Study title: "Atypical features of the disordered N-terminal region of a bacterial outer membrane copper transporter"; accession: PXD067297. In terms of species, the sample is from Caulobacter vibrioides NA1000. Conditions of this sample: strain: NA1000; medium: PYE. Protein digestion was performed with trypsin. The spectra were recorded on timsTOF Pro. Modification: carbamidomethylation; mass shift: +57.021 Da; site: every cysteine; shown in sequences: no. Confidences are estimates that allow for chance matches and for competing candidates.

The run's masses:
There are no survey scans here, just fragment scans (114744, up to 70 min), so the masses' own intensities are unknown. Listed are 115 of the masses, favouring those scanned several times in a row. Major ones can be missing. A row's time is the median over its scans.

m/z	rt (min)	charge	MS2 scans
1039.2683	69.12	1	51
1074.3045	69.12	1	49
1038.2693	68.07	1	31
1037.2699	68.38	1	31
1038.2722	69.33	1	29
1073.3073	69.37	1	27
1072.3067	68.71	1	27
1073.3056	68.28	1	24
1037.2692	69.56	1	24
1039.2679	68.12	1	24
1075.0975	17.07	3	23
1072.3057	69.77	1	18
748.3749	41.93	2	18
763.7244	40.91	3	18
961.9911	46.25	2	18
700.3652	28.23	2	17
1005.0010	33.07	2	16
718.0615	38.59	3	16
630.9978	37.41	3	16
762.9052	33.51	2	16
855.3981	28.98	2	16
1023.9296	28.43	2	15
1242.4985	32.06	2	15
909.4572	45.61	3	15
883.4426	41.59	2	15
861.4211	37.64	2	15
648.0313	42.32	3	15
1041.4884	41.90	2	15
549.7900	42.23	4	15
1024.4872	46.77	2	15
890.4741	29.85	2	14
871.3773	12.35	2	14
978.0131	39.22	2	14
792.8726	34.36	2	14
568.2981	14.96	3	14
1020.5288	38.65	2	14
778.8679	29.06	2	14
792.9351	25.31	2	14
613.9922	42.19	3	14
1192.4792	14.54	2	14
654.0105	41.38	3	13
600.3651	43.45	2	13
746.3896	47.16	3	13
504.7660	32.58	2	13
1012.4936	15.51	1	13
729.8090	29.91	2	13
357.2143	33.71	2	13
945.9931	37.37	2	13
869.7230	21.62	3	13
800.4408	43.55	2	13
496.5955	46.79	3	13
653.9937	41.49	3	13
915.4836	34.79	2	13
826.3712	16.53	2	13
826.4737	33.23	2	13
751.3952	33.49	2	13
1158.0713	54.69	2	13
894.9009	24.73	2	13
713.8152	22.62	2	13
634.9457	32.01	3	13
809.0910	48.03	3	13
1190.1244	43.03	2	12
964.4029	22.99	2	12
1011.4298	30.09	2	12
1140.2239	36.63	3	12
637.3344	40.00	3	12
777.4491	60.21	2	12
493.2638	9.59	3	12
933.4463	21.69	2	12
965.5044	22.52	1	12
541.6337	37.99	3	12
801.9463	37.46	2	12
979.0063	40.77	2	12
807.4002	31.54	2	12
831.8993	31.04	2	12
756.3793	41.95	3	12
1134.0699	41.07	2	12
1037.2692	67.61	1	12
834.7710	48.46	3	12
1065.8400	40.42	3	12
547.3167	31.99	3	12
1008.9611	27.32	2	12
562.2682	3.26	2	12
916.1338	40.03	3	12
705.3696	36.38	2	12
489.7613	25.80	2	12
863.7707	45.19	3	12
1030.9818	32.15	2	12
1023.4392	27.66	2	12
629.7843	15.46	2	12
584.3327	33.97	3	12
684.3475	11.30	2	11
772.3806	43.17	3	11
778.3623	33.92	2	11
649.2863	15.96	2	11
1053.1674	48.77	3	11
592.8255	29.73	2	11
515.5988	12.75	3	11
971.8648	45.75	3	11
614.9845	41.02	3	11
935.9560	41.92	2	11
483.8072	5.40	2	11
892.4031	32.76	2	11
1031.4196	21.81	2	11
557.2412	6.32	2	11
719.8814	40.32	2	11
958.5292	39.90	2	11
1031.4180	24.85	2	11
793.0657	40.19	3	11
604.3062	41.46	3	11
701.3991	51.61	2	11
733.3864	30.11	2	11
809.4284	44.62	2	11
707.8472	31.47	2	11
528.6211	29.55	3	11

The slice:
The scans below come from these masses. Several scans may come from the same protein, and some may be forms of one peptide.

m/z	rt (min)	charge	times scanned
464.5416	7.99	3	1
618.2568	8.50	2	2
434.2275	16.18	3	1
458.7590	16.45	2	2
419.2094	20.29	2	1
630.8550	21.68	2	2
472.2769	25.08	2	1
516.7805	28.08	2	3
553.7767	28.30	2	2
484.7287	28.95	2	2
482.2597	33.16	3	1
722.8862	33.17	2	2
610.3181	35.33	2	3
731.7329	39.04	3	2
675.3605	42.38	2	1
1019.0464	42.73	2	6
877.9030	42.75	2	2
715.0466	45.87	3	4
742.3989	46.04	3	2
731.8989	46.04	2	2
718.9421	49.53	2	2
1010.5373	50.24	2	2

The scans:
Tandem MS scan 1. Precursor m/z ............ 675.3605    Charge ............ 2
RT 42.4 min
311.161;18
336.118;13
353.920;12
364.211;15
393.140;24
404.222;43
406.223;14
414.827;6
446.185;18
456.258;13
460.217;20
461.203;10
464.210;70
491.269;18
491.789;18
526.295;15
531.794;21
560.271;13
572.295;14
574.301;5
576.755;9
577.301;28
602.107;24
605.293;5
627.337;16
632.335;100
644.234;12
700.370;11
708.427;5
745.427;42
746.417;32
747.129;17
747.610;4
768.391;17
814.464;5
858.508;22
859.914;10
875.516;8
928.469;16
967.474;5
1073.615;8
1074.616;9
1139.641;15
Fragment ions: internal-GYD 336.118; y7-H2O^2 364.211; b4 393.140; y4 404.222; a6 577.301; b6 605.293; y6 632.335; b7-H2O 700.370; y7 745.427; y8 858.508; b9-H2O 928.469
Best hit: GGYDVLILDTAGR
How sure: highly likely, 85%
Other candidates: none in contention

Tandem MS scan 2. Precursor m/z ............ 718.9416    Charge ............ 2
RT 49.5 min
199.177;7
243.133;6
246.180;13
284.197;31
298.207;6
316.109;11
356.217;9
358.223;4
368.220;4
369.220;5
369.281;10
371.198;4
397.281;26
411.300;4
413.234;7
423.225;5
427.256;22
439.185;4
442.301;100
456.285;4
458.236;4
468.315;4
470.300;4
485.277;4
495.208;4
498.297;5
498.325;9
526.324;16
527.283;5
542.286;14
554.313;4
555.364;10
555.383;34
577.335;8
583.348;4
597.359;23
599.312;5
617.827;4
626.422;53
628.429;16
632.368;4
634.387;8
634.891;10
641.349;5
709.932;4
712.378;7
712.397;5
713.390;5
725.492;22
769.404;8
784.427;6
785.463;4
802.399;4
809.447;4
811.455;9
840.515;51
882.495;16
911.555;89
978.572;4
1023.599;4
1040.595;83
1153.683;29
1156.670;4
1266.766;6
Fragment ions: internal-LE 243.133; y2 246.180; b3 284.197; internal-LLE 356.217; b4 397.281; internal-ALLE 427.256; y4 442.301; y9^2 456.285; a5 498.325; b5 526.324; y5 555.383; y11^2 577.335; b6 597.359; y6 626.422; precursor-H2O^2 709.932; b7 712.397; y7 725.492; b8 811.455; y8 840.515; b9 882.495; y9 911.555; y10 1040.595; y11 1153.683; y12 1266.766
Best hit: VALLEADVALPVVK
How sure: almost certain, 99%
Other candidates: none in contention

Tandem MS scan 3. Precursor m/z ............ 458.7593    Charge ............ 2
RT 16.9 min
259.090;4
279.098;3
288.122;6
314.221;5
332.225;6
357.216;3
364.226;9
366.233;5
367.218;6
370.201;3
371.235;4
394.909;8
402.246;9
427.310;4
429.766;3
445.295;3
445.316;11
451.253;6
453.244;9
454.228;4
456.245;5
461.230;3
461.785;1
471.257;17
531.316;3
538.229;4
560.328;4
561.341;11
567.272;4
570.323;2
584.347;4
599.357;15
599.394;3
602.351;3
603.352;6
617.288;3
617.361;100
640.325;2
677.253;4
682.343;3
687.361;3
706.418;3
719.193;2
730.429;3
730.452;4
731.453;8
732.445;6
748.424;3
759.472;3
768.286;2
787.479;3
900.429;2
Fragment ions: y3-H2O 314.221; y3 332.225; y7-NH3^2 357.216; y4 445.316; b6-H2O 567.272; y6-H2O 599.357; y6 617.361; y7 730.452
Best hit: DAIGDLKGK
How sure: about even, 55%
Other candidates: none in contention

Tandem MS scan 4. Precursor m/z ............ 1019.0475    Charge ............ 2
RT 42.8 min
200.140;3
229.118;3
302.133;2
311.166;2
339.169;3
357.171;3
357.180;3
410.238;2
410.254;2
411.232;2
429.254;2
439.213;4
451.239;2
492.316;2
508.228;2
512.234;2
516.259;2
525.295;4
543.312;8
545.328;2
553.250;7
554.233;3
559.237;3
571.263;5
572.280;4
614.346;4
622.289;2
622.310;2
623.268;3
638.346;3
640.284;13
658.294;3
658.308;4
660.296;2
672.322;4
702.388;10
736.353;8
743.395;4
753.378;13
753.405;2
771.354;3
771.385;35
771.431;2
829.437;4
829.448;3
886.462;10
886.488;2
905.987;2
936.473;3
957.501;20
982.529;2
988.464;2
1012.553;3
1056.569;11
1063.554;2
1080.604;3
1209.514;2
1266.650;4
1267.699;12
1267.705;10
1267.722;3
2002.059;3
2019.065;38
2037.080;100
Fragment ions: a2 200.140; internal-VDS 302.133; b3-H2O 339.169; b3 357.180; b4-NH3 439.213; y5-H2O 525.295; y5 543.312; b5 571.263; y6 614.346; b6-H2O 640.284; b6 658.308; a7 743.395; b7-H2O 753.378; b7 771.385; y8 829.437; y9 886.462; y10 957.501; y11 1056.569; b10-NH3 1063.554; b10 1080.604; precursor 2037.080
Best hit: QVEVDSLPIVAGQSAPDIAK
How sure: almost certain, 99%
Other candidates: none in contention

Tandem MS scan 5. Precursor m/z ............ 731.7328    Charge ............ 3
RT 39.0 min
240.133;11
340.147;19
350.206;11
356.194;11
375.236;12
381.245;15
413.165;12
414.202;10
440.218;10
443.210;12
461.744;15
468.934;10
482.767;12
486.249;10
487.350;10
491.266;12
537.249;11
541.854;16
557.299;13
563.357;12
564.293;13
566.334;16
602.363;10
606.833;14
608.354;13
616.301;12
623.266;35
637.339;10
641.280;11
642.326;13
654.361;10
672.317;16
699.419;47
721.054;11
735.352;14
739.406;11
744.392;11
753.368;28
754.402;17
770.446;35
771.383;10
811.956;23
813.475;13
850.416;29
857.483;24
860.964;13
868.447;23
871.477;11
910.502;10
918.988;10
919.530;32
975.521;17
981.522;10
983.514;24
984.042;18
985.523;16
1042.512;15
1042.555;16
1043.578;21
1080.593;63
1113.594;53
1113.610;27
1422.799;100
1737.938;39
Relative to scan 4, this peptide measures about 156.10 Da heavier. Recurring here: scan 4's b7 and b10. Shifted by that mass: scan 4's y5 to 699.419 (y6 here), y6 to 770.446 (y7 here), y8 to 985.523 (y9 here), y9 to 1042.555 (y10 here), y10 to 1113.594 (y11 here).
Fragment ions: b3-NH3 340.147; y6^2 350.206; internal-VAGQ 356.194; internal-PIVA 381.245; internal-VEVD 443.210; y11^2 557.299; y5 602.363; y12^2 606.833; b6-NH3 641.280; y13-H2O^2 654.361; y6 699.419; b7-H2O 753.368; y7 770.446; b7 771.383; y16^2 811.956; b8-H2O 850.416; y8 857.483; y17-NH3^2 860.964; b8 868.447; y18-NH3^2 910.502; b9 981.522; y19^2 983.514; y9 985.523; y10 1042.555; b10 1080.593; y11 1113.594; y14 1422.799; y17 1737.938
Best hit: QVEVDSLPIVAGQSAPDIAKR
How sure: almost certain, 99%
Other candidates: none in contention

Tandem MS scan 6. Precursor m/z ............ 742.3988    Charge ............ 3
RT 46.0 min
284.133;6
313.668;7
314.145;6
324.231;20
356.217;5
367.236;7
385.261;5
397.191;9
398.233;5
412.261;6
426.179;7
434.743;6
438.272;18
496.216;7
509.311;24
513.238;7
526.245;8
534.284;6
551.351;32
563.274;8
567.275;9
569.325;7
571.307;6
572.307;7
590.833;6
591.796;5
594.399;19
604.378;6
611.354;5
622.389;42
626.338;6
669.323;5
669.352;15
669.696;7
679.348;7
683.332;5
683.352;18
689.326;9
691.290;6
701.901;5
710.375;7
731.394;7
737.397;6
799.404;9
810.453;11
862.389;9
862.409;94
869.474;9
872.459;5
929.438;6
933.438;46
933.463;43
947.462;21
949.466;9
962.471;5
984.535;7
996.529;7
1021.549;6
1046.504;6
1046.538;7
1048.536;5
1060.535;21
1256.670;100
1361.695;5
Fragment ions: b4 314.145; b7-NH3 496.216; b7 513.238; y7 563.274; y13-H2O^2 571.307; b8 626.338; b9 683.352; y11-H2O 929.438; y11 947.462; b14-H2O 1048.536; y12 1060.535
Best hit: NAAGGAALGAIAGAVIGNNVGSGSAGK
How sure: highly likely, 90%
Other candidates: none in contention
Likely also present: GGLPLLAPM(ox)SEVAGR/2 at m/z 742.39, with b5 438.272; b6 551.351; b7 622.389; y8 862.409; y9 933.438; y12 1256.670

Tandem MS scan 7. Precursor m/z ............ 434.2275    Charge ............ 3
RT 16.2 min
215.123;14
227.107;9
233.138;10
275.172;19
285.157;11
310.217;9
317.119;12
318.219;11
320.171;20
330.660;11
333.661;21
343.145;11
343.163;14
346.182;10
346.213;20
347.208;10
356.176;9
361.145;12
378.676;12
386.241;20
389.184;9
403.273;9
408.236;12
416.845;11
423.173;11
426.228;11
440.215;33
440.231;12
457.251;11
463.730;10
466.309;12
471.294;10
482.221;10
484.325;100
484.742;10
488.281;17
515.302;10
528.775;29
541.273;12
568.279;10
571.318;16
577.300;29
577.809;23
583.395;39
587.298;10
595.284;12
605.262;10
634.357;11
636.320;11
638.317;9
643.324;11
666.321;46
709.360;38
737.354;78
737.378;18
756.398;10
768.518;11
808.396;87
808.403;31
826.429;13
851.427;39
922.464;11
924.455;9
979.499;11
Fragment ions: y3 275.172; y4 346.213; y10-NH3^2 484.742; y6 488.281; y11^2 528.775; y12^2 577.300; b5 587.298
Best hit: FPARDPEAAAAGK
How sure: highly likely, 90%
Other candidates: none in contention

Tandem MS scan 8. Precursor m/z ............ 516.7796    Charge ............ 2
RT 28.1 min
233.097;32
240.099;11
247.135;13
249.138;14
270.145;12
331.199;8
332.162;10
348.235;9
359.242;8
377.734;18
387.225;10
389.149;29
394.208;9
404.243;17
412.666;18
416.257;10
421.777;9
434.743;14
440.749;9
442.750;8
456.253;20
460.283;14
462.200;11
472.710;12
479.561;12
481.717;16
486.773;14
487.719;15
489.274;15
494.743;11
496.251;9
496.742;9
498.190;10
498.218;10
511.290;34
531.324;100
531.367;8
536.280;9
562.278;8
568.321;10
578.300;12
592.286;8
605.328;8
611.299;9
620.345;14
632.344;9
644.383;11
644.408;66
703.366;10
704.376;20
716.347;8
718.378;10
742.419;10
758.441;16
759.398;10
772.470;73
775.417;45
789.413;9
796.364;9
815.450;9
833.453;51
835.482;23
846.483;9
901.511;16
Fragment ions: a2 233.097; y3 359.242; y7-H2O^2 377.734; b3 389.149; y8-NH3^2 442.750; y4 460.283; y5 531.324; y6 644.408; y7 772.470; y8 901.511
Best hit: MEQLATLAR
How sure: almost certain, 99%
Other candidates: none in contention

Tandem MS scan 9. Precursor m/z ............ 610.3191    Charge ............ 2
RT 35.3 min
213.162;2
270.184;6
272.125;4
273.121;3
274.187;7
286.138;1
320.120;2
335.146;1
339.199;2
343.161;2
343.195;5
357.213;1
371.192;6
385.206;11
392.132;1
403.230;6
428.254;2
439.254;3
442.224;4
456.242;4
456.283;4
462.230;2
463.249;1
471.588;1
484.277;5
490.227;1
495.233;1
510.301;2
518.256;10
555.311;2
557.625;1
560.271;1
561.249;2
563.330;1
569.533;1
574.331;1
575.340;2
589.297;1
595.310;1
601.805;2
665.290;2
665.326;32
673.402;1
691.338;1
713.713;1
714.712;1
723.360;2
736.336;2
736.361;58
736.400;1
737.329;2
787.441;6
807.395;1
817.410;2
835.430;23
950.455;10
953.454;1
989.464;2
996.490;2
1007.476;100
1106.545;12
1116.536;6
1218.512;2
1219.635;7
Fragment ions: b2 213.162; b3 270.184; internal-VGD 272.125; y2 274.187; internal-DVA 286.138; internal-GDVA 343.161; a4 357.213; internal-VGDV 371.192; b4 385.206; y3 403.230; a5 456.283; b5 484.277; y9-H2O^2 495.233; y4 518.256; b6 555.311; precursor-NH3^2 601.805; y5 665.326; y6 736.361; b8 817.410; y7 835.430; y8 950.455; y9-H2O 989.464; y9 1007.476; y10 1106.545; precursor 1219.635
Best hit: LVGDVAFDEVR
How sure: almost certain, 99%
Other candidates: none in contention

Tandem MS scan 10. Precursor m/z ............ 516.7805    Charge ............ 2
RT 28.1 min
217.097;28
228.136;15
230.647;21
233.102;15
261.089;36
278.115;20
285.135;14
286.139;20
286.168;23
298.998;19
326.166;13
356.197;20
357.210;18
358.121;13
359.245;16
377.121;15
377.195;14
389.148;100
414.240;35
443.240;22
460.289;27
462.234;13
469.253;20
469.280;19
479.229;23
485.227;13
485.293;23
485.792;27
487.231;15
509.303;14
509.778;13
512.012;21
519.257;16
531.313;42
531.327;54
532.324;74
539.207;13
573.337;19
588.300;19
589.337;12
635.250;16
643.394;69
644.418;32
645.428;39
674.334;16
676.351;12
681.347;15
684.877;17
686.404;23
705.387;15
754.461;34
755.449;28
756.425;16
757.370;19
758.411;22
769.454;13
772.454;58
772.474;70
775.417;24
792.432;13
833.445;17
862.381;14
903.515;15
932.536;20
Same precursor as scan 8 and at about the same time. The peaks in common include scan 8's b3, y3, y4, y5, y6 and y7.
Fragment ions: y4^2 230.647; b2 261.089; y3 359.245; b3 389.148; y4 460.289; y5 531.327; y6 644.418; y7-H2O 754.461; y7-NH3 755.449; y7 772.474
Best hit: MEQLATLAR
How sure: almost certain, 98%
Other candidates: none in contention

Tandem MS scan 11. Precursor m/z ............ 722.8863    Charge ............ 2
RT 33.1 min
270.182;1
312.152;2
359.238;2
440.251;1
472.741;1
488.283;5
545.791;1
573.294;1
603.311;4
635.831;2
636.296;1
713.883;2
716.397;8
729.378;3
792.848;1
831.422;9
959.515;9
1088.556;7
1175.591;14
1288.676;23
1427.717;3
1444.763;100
Fragment ions: b3 270.182; y3 359.238; y4 488.283; y5 603.311; b12^2 635.831; precursor-H2O^2 713.883; y6 716.397; b7 729.378; y7 831.422; y8 959.515; y9 1088.556; y10 1175.591; y11 1288.676; precursor 1444.763
Best hit: GVLSEKDIDEALR
How sure: almost certain, 99%
Other candidates: none in contention

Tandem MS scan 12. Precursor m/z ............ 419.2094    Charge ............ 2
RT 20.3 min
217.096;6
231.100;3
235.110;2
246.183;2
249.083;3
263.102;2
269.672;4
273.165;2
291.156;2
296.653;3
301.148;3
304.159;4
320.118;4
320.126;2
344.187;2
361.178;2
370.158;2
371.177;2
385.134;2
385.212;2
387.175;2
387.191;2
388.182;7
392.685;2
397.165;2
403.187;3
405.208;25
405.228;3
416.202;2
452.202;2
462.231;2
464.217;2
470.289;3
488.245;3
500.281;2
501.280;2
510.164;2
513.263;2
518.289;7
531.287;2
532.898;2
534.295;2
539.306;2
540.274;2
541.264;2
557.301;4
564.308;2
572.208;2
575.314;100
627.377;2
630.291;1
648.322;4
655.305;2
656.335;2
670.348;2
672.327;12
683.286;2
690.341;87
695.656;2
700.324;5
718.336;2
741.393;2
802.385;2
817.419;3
Fragment ions: internal-TE 231.100; a2 235.110; b2 263.102; y2 304.159; b3 320.126; y3-NH3 388.182; y3 405.208; y4-H2O 500.281; y4 518.289; y5-H2O 557.301; y5 575.314; y6-H2O 672.327; y6 690.341
Best hit: FDGLTER
How sure: almost certain, 99%
Other candidates: none in contention

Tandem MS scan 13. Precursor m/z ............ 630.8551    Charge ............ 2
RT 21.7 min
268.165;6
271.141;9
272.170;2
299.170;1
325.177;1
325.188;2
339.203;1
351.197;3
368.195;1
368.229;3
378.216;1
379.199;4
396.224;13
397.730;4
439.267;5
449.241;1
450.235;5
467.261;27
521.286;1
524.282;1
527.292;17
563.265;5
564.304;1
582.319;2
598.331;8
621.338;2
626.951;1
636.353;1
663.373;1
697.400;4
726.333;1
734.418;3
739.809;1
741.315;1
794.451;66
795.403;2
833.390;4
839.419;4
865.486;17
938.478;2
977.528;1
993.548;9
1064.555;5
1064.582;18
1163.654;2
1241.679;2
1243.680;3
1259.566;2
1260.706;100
Fragment ions: b3 268.165; internal-AQA 271.141; y2 272.170; internal-VAQ 299.170; internal-APVA 339.203; internal-AQAP 368.195; a4 368.229; b4-H2O 378.216; b4-NH3 379.199; b4 396.224; y8^2 397.730; a5 439.267; b5-NH3 450.235; b5 467.261; y11-NH3^2 524.282; y5 527.292; y6 598.331; b7 663.373; y7 697.400; b8 734.418; y8 794.451; y9 865.486; y10 993.548; y11 1064.582; y12 1163.654; precursor 1260.706
Best hit: PVAQAPVAPSAPR
How sure: highly likely, 90%
Other candidates: none in contention

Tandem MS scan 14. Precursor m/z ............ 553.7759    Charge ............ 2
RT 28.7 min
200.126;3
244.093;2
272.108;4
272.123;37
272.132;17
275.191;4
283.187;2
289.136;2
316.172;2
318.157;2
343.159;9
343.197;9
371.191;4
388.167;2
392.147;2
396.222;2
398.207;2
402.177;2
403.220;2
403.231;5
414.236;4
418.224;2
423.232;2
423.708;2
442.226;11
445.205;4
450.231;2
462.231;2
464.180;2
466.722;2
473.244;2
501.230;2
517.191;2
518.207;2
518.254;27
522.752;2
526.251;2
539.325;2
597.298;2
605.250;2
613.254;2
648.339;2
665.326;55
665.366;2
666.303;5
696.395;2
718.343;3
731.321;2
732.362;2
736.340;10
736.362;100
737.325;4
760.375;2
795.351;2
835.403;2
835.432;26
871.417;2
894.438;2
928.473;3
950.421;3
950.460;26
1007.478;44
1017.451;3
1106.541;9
Compared with scan 9, the neutral mass is about 113.09 Da lighter. The peaks in common include that scan's y3, y4, y5, y6, y7, y8 and y9. Moved by the same mass: that scan's b4 to 272.123 (b3 here), b5 to 371.191 (b4 here), b6 to 442.226 (b5 here).
Fragment ions: b3 272.123; internal-GDVA 343.159; a4 343.197; b4 371.191; internal-FDE 392.147; y3 403.231; a5 414.236; y7^2 418.224; b5 442.226; y8-H2O^2 466.722; y4-NH3 501.230; y4 518.254; y5 665.326; y6-H2O 718.343; y6 736.362; y7 835.432; y8 950.460; y9 1007.478; precursor 1106.541
Best hit: VGDVAFDEVR
How sure: almost certain, 99%
Other candidates: none in contention

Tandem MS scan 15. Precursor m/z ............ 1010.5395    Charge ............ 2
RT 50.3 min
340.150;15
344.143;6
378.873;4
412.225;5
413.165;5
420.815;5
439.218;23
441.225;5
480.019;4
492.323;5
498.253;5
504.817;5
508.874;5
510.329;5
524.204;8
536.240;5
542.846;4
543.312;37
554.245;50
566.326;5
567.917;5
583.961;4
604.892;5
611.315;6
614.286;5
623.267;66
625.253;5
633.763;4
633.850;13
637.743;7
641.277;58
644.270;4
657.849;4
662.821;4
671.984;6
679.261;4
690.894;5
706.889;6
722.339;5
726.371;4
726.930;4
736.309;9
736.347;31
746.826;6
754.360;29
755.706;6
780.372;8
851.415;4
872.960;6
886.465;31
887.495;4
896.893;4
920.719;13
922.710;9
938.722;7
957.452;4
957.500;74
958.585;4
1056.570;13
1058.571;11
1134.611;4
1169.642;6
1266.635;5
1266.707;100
Relative to scan 4, this peptide measures about 17.02 Da lighter. The peaks in common include that scan's y5, y9, y10 and y11. Shifted by that mass: scan 4's b5 to 554.245, b6 to 641.277, b7 to 754.360.
Fragment ions: b3 340.150; internal-EVD 344.143; b4 439.218; b5-H2O 536.240; y5 543.312; b5 554.245; internal-PIVAGQ 566.326; b6-H2O 623.267; y13^2 633.850; b6 641.277; a7 726.371; b7-H2O 736.347; b7 754.360; b8 851.415; y9 886.465; y10 957.500; y11 1056.570; b11 1134.611; y12 1169.642; y13 1266.707
Best hit: (pyro)-QVEVDSLPIVAGQSAPDIAK
How sure: highly likely, 90%
Other candidates: none in contention

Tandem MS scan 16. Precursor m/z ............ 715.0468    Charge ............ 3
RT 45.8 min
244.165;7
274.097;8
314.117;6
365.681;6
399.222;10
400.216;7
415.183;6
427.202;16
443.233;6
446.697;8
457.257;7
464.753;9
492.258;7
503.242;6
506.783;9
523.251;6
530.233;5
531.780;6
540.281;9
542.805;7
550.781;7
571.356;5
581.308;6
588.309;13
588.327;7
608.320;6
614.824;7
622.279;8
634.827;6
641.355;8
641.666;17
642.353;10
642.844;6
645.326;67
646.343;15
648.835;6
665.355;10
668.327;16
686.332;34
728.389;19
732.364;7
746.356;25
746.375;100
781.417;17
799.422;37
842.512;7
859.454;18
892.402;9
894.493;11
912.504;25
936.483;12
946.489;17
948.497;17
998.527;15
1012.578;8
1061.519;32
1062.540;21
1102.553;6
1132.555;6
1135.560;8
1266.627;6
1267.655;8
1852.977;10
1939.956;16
Fragment ions: a3 244.165; internal-LVAD 399.222; internal-LTGQ 400.216; internal-PSET 415.183; y5 588.309; y6 645.326; b7-H2O 668.327; b7 686.332; y7 746.375; b8-H2O 781.417; b8 799.422; y8 859.454; b9-H2O 894.493; b9 912.504; y18^2 936.483; y9 946.489; y10 1061.519; y11 1132.555
Best hit: IASPSETILVADSLTGQDAVR
How sure: almost certain, 99%
Other candidates: none in contention

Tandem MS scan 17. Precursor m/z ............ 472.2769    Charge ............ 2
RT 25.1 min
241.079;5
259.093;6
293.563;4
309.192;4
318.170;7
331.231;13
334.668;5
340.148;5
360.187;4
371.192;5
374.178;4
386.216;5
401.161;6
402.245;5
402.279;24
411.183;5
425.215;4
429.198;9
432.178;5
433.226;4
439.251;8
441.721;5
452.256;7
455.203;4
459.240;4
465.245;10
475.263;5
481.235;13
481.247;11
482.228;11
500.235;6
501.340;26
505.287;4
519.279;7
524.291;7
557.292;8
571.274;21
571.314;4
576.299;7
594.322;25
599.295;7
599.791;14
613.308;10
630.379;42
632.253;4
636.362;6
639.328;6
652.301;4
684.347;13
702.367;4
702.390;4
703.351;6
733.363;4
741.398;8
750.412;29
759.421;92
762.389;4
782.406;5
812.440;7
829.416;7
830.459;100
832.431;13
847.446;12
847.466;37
Fragment ions: internal-EE-H2O 241.079; internal-EE 259.093; y3 331.231; internal-EVAA 371.192; y4 402.279; internal-AEEV 429.198; y5 501.340; b6 613.308; y6 630.379; b7 684.347; y7 759.421; y8-H2O 812.440; y8 830.459
Best hit: IAEEVAALK
How sure: almost certain, 99%
Other candidates: none in contention

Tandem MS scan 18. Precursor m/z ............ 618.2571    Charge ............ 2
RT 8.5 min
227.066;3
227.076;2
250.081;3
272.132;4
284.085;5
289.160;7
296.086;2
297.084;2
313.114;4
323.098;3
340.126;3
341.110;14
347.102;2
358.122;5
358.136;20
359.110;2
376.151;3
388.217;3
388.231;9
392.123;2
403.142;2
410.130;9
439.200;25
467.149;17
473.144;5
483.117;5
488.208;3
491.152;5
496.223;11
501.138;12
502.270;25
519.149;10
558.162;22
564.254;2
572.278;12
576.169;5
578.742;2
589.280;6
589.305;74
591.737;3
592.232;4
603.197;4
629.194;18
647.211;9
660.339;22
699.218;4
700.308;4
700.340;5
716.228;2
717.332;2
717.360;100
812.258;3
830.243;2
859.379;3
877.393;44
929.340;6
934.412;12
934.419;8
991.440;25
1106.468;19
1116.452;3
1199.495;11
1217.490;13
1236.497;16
Fragment ions: b2-H2O 227.066; y2-NH3 272.132; b3-H2O 284.085; y2 289.160; b4-H2O 341.110; y3 388.231; y8^2 439.200; a5 491.152; y10^2 496.223; b5-H2O 501.138; y4 502.270; b5 519.149; b6-H2O 558.162; y5-NH3 572.278; b6 576.169; y5 589.305; b7-H2O 629.194; b7 647.211; y6 660.339; y7-NH3 700.340; b8-H2O 716.228; y7 717.360; y8-H2O 859.379; y8 877.393; b10-H2O 929.340; y9 934.419; y10 991.440; y11 1106.468
Best hit: EDGGCGASNVNR
How sure: almost certain, 99%
Other candidates: none in contention

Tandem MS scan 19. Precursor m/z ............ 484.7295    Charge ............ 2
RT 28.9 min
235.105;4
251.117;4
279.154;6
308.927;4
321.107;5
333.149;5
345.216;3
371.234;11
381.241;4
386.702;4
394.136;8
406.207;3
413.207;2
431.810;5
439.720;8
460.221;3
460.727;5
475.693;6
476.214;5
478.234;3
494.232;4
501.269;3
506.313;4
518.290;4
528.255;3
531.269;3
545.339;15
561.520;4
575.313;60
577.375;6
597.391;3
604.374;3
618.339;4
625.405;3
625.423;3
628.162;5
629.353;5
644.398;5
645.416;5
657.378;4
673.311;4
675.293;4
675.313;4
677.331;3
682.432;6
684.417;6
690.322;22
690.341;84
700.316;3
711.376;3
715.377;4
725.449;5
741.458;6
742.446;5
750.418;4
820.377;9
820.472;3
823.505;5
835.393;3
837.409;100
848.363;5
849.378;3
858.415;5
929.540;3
Against scan 12, this peptide measures about 131.04 Da heavier. Recurring here: that scan's y4, y5 and y6.
Fragment ions: y5-H2O^2 279.154; precursor-NH3^2 476.214; y4-NH3 501.269; y4 518.290; y5 575.313; y6-NH3 673.311; y6 690.341; y7-NH3 820.377; y7 837.409
Best hit: MFDGLTER
How sure: almost certain, 99%
Other candidates: none in contention

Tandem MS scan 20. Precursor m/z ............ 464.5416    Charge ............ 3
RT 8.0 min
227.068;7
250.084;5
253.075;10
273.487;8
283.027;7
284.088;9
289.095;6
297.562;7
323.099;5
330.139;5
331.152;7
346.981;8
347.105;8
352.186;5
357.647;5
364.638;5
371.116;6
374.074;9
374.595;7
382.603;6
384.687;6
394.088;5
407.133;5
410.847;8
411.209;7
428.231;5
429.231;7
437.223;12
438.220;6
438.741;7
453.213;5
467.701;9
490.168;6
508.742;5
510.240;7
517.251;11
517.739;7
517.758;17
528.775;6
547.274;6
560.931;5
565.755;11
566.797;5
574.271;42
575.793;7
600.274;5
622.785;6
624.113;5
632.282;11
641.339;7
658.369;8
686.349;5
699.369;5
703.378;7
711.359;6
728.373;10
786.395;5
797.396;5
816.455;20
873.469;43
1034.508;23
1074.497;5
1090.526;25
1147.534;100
Relative to scan 18, this peptide measures about 156.10 Da heavier. Moved by the same mass, divided by the ion's charge: scan 18's y4 to 658.369 (y5 here), y6 to 816.455 (y7 here), y7 to 873.469 (y8 here), y8^2 to 517.251 (y9^2 here), y9 to 1090.526 (y10 here).
Fragment ions: b2-H2O 227.068; b3-H2O 284.088; internal-CGA 289.095; internal-GASN 330.139; y3-NH3 428.231; y9-NH3^2 508.742; y9^2 517.251; y11-NH3^2 565.755; y11^2 574.271; y12-H2O^2 622.785; y5-NH3 641.339; y5 658.369; y6-NH3 728.373; y7 816.455; y8 873.469; y10 1090.526; y11 1147.534
Best hit: EDGGCGASNVNRR
How sure: almost certain, 99%
Other candidates: none in contention

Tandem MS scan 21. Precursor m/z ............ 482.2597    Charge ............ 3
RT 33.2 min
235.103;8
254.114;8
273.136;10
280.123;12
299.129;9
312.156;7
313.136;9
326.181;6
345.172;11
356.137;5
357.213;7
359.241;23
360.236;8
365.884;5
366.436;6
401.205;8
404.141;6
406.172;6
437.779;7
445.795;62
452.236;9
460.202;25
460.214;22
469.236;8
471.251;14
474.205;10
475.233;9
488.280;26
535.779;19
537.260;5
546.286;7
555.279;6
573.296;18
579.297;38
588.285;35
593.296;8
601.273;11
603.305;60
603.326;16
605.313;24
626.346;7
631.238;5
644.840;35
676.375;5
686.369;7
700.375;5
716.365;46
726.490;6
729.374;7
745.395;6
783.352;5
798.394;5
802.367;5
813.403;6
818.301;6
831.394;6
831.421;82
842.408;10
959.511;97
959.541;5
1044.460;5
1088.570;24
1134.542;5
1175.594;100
The same neutral mass as scan 11, in a different charge state and at about the same time. Recurring here: that scan's b7, y3, y4, y5, y7, y8, y9 and y10.
Fragment ions: b4 357.213; y3 359.241; internal-SEKD 460.202; y4-NH3 471.251; y4 488.280; y9-H2O^2 535.779; b11^2 579.297; y5 603.305; y11^2 644.840; b7 729.374; y7-H2O 813.403; y7 831.421; y8 959.511; y9 1088.570; y10 1175.594
Best hit: GVLSEKDIDEALR
How sure: almost certain, 99%
Other candidates: none in contention

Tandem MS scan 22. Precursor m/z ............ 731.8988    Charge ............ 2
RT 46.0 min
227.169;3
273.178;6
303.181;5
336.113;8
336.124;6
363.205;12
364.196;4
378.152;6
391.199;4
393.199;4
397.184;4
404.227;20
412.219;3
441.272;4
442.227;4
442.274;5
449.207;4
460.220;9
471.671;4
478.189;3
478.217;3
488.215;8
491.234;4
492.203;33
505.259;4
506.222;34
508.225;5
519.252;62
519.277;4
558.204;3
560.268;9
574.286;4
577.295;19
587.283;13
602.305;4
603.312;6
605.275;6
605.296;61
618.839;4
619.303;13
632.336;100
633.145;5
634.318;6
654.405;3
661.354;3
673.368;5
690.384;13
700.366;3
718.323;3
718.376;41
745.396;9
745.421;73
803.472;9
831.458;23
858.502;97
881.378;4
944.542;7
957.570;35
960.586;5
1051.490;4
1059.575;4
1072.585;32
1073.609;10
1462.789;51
Compared with scan 1, the neutral mass is about 113.08 Da heavier. Shared peaks include that scan's y4, y6, y7 and y8. Moved by the same mass: scan 1's b4 to 506.222 (b5 here), b6 to 718.376 (b7 here).
Fragment ions: y3 303.181; a4 363.205; b4 391.199; y4 404.227; internal-DVLI 441.272; b5-H2O 488.215; b5 506.222; y5 519.252; a6 577.295; b6-H2O 587.283; b6 605.296; y6 632.336; a7 690.384; b7-H2O 700.366; b7 718.376; y7 745.421; b8 831.458; y8 858.502; b9 944.542; y9 957.570; b10 1059.575; y10 1072.585; precursor 1462.789
Best hit: LGGYDVLILDTAGR
How sure: almost certain, 99%
Other candidates: none in contention

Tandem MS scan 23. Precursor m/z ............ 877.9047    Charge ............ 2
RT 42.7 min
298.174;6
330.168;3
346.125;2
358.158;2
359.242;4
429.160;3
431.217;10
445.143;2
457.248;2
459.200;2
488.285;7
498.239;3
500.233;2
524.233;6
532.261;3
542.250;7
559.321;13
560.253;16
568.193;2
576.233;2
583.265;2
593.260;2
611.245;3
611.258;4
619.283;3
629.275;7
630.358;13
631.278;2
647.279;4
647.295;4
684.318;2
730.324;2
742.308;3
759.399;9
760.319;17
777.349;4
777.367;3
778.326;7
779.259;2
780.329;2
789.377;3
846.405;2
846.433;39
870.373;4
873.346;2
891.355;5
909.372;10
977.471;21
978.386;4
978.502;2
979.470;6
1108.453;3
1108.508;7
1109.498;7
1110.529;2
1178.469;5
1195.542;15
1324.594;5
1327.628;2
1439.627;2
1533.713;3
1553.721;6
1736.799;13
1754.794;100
Fragment ions: b3-H2O 298.174; internal-TLD 330.168; y3 359.242; b4 431.217; y4 488.285; a5 532.261; b5-H2O 542.250; y5 559.321; b5 560.253; b6-H2O 629.275; y6 630.358; b6 647.295; y7 759.399; b7-H2O 760.319; b7 778.326; y8 846.433; b8-H2O 891.355; b8 909.372; y9 977.471; b9-H2O 978.386; y10 1108.508; b11-H2O 1178.469; y11 1195.542; y12 1324.594; y13 1439.627; precursor 1754.794
Best hit: TTLDESMMSEAAEIAR
How sure: almost certain, 99%
Other candidates: none in contention

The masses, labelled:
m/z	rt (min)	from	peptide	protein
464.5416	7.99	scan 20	EDGGCGASNVNRR	Outer membrane protein (A0A0H3CC64)
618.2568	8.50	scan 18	EDGGCGASNVNR	Outer membrane protein (A0A0H3CC64)
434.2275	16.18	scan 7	FPARDPEAAAAGK	folD
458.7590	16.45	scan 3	DAIGDLKGK (uncertain)	folD, if the peptide is right
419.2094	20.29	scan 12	FDGLTER	srp
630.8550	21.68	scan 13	PVAQAPVAPSAPR	-
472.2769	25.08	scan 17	IAEEVAALK	folD
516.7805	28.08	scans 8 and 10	MEQLATLAR	srp
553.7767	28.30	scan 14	VGDVAFDEVR	folD
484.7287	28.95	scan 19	MFDGLTER	srp
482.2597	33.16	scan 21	GVLSEKDIDEALR	srp
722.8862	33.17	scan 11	GVLSEKDIDEALR	srp
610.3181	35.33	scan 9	LVGDVAFDEVR	folD
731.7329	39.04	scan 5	QVEVDSLPIVAGQSAPDIAKR	srp
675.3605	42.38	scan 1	GGYDVLILDTAGR	srp
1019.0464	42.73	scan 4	QVEVDSLPIVAGQSAPDIAK	srp
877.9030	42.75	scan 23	TTLDESMMSEAAEIAR	srp
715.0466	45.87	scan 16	IASPSETILVADSLTGQDAVR	srp
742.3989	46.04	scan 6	NAAGGAALGAIAGAVIGNNVGSGSAGK	Outer membrane protein (A0A0H3CC64)
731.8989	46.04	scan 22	LGGYDVLILDTAGR	srp
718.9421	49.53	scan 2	VALLEADVALPVVK	srp
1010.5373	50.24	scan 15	(pyro)-QVEVDSLPIVAGQSAPDIAK	srp

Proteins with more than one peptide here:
- Scans 1, 2, 4, 5, 8, 10, 11, 12, 15, 16, 19, 21, 22 and 23: 11 peptides of Signal recognition particle protein (srp, A0A0H3CCF4). These scans cover residues 1-8, 20-32, 36-49, 146-175 and 182-232 of its 508 residues.
- Scans 6, 18 and 20: 3 peptides of Outer membrane protein (CCNA_03669, A0A0H3CC64). These scans cover residues 27-53 and 73-85 of its 114 residues.
- Scans 7, 9, 14 and 17: 4 peptides of Bifunctional protein FolD (folD, B8H4A3). These scans cover residues 20-28, 236-248 and 251-261 of its 297 residues. Scan 3 may belong here too.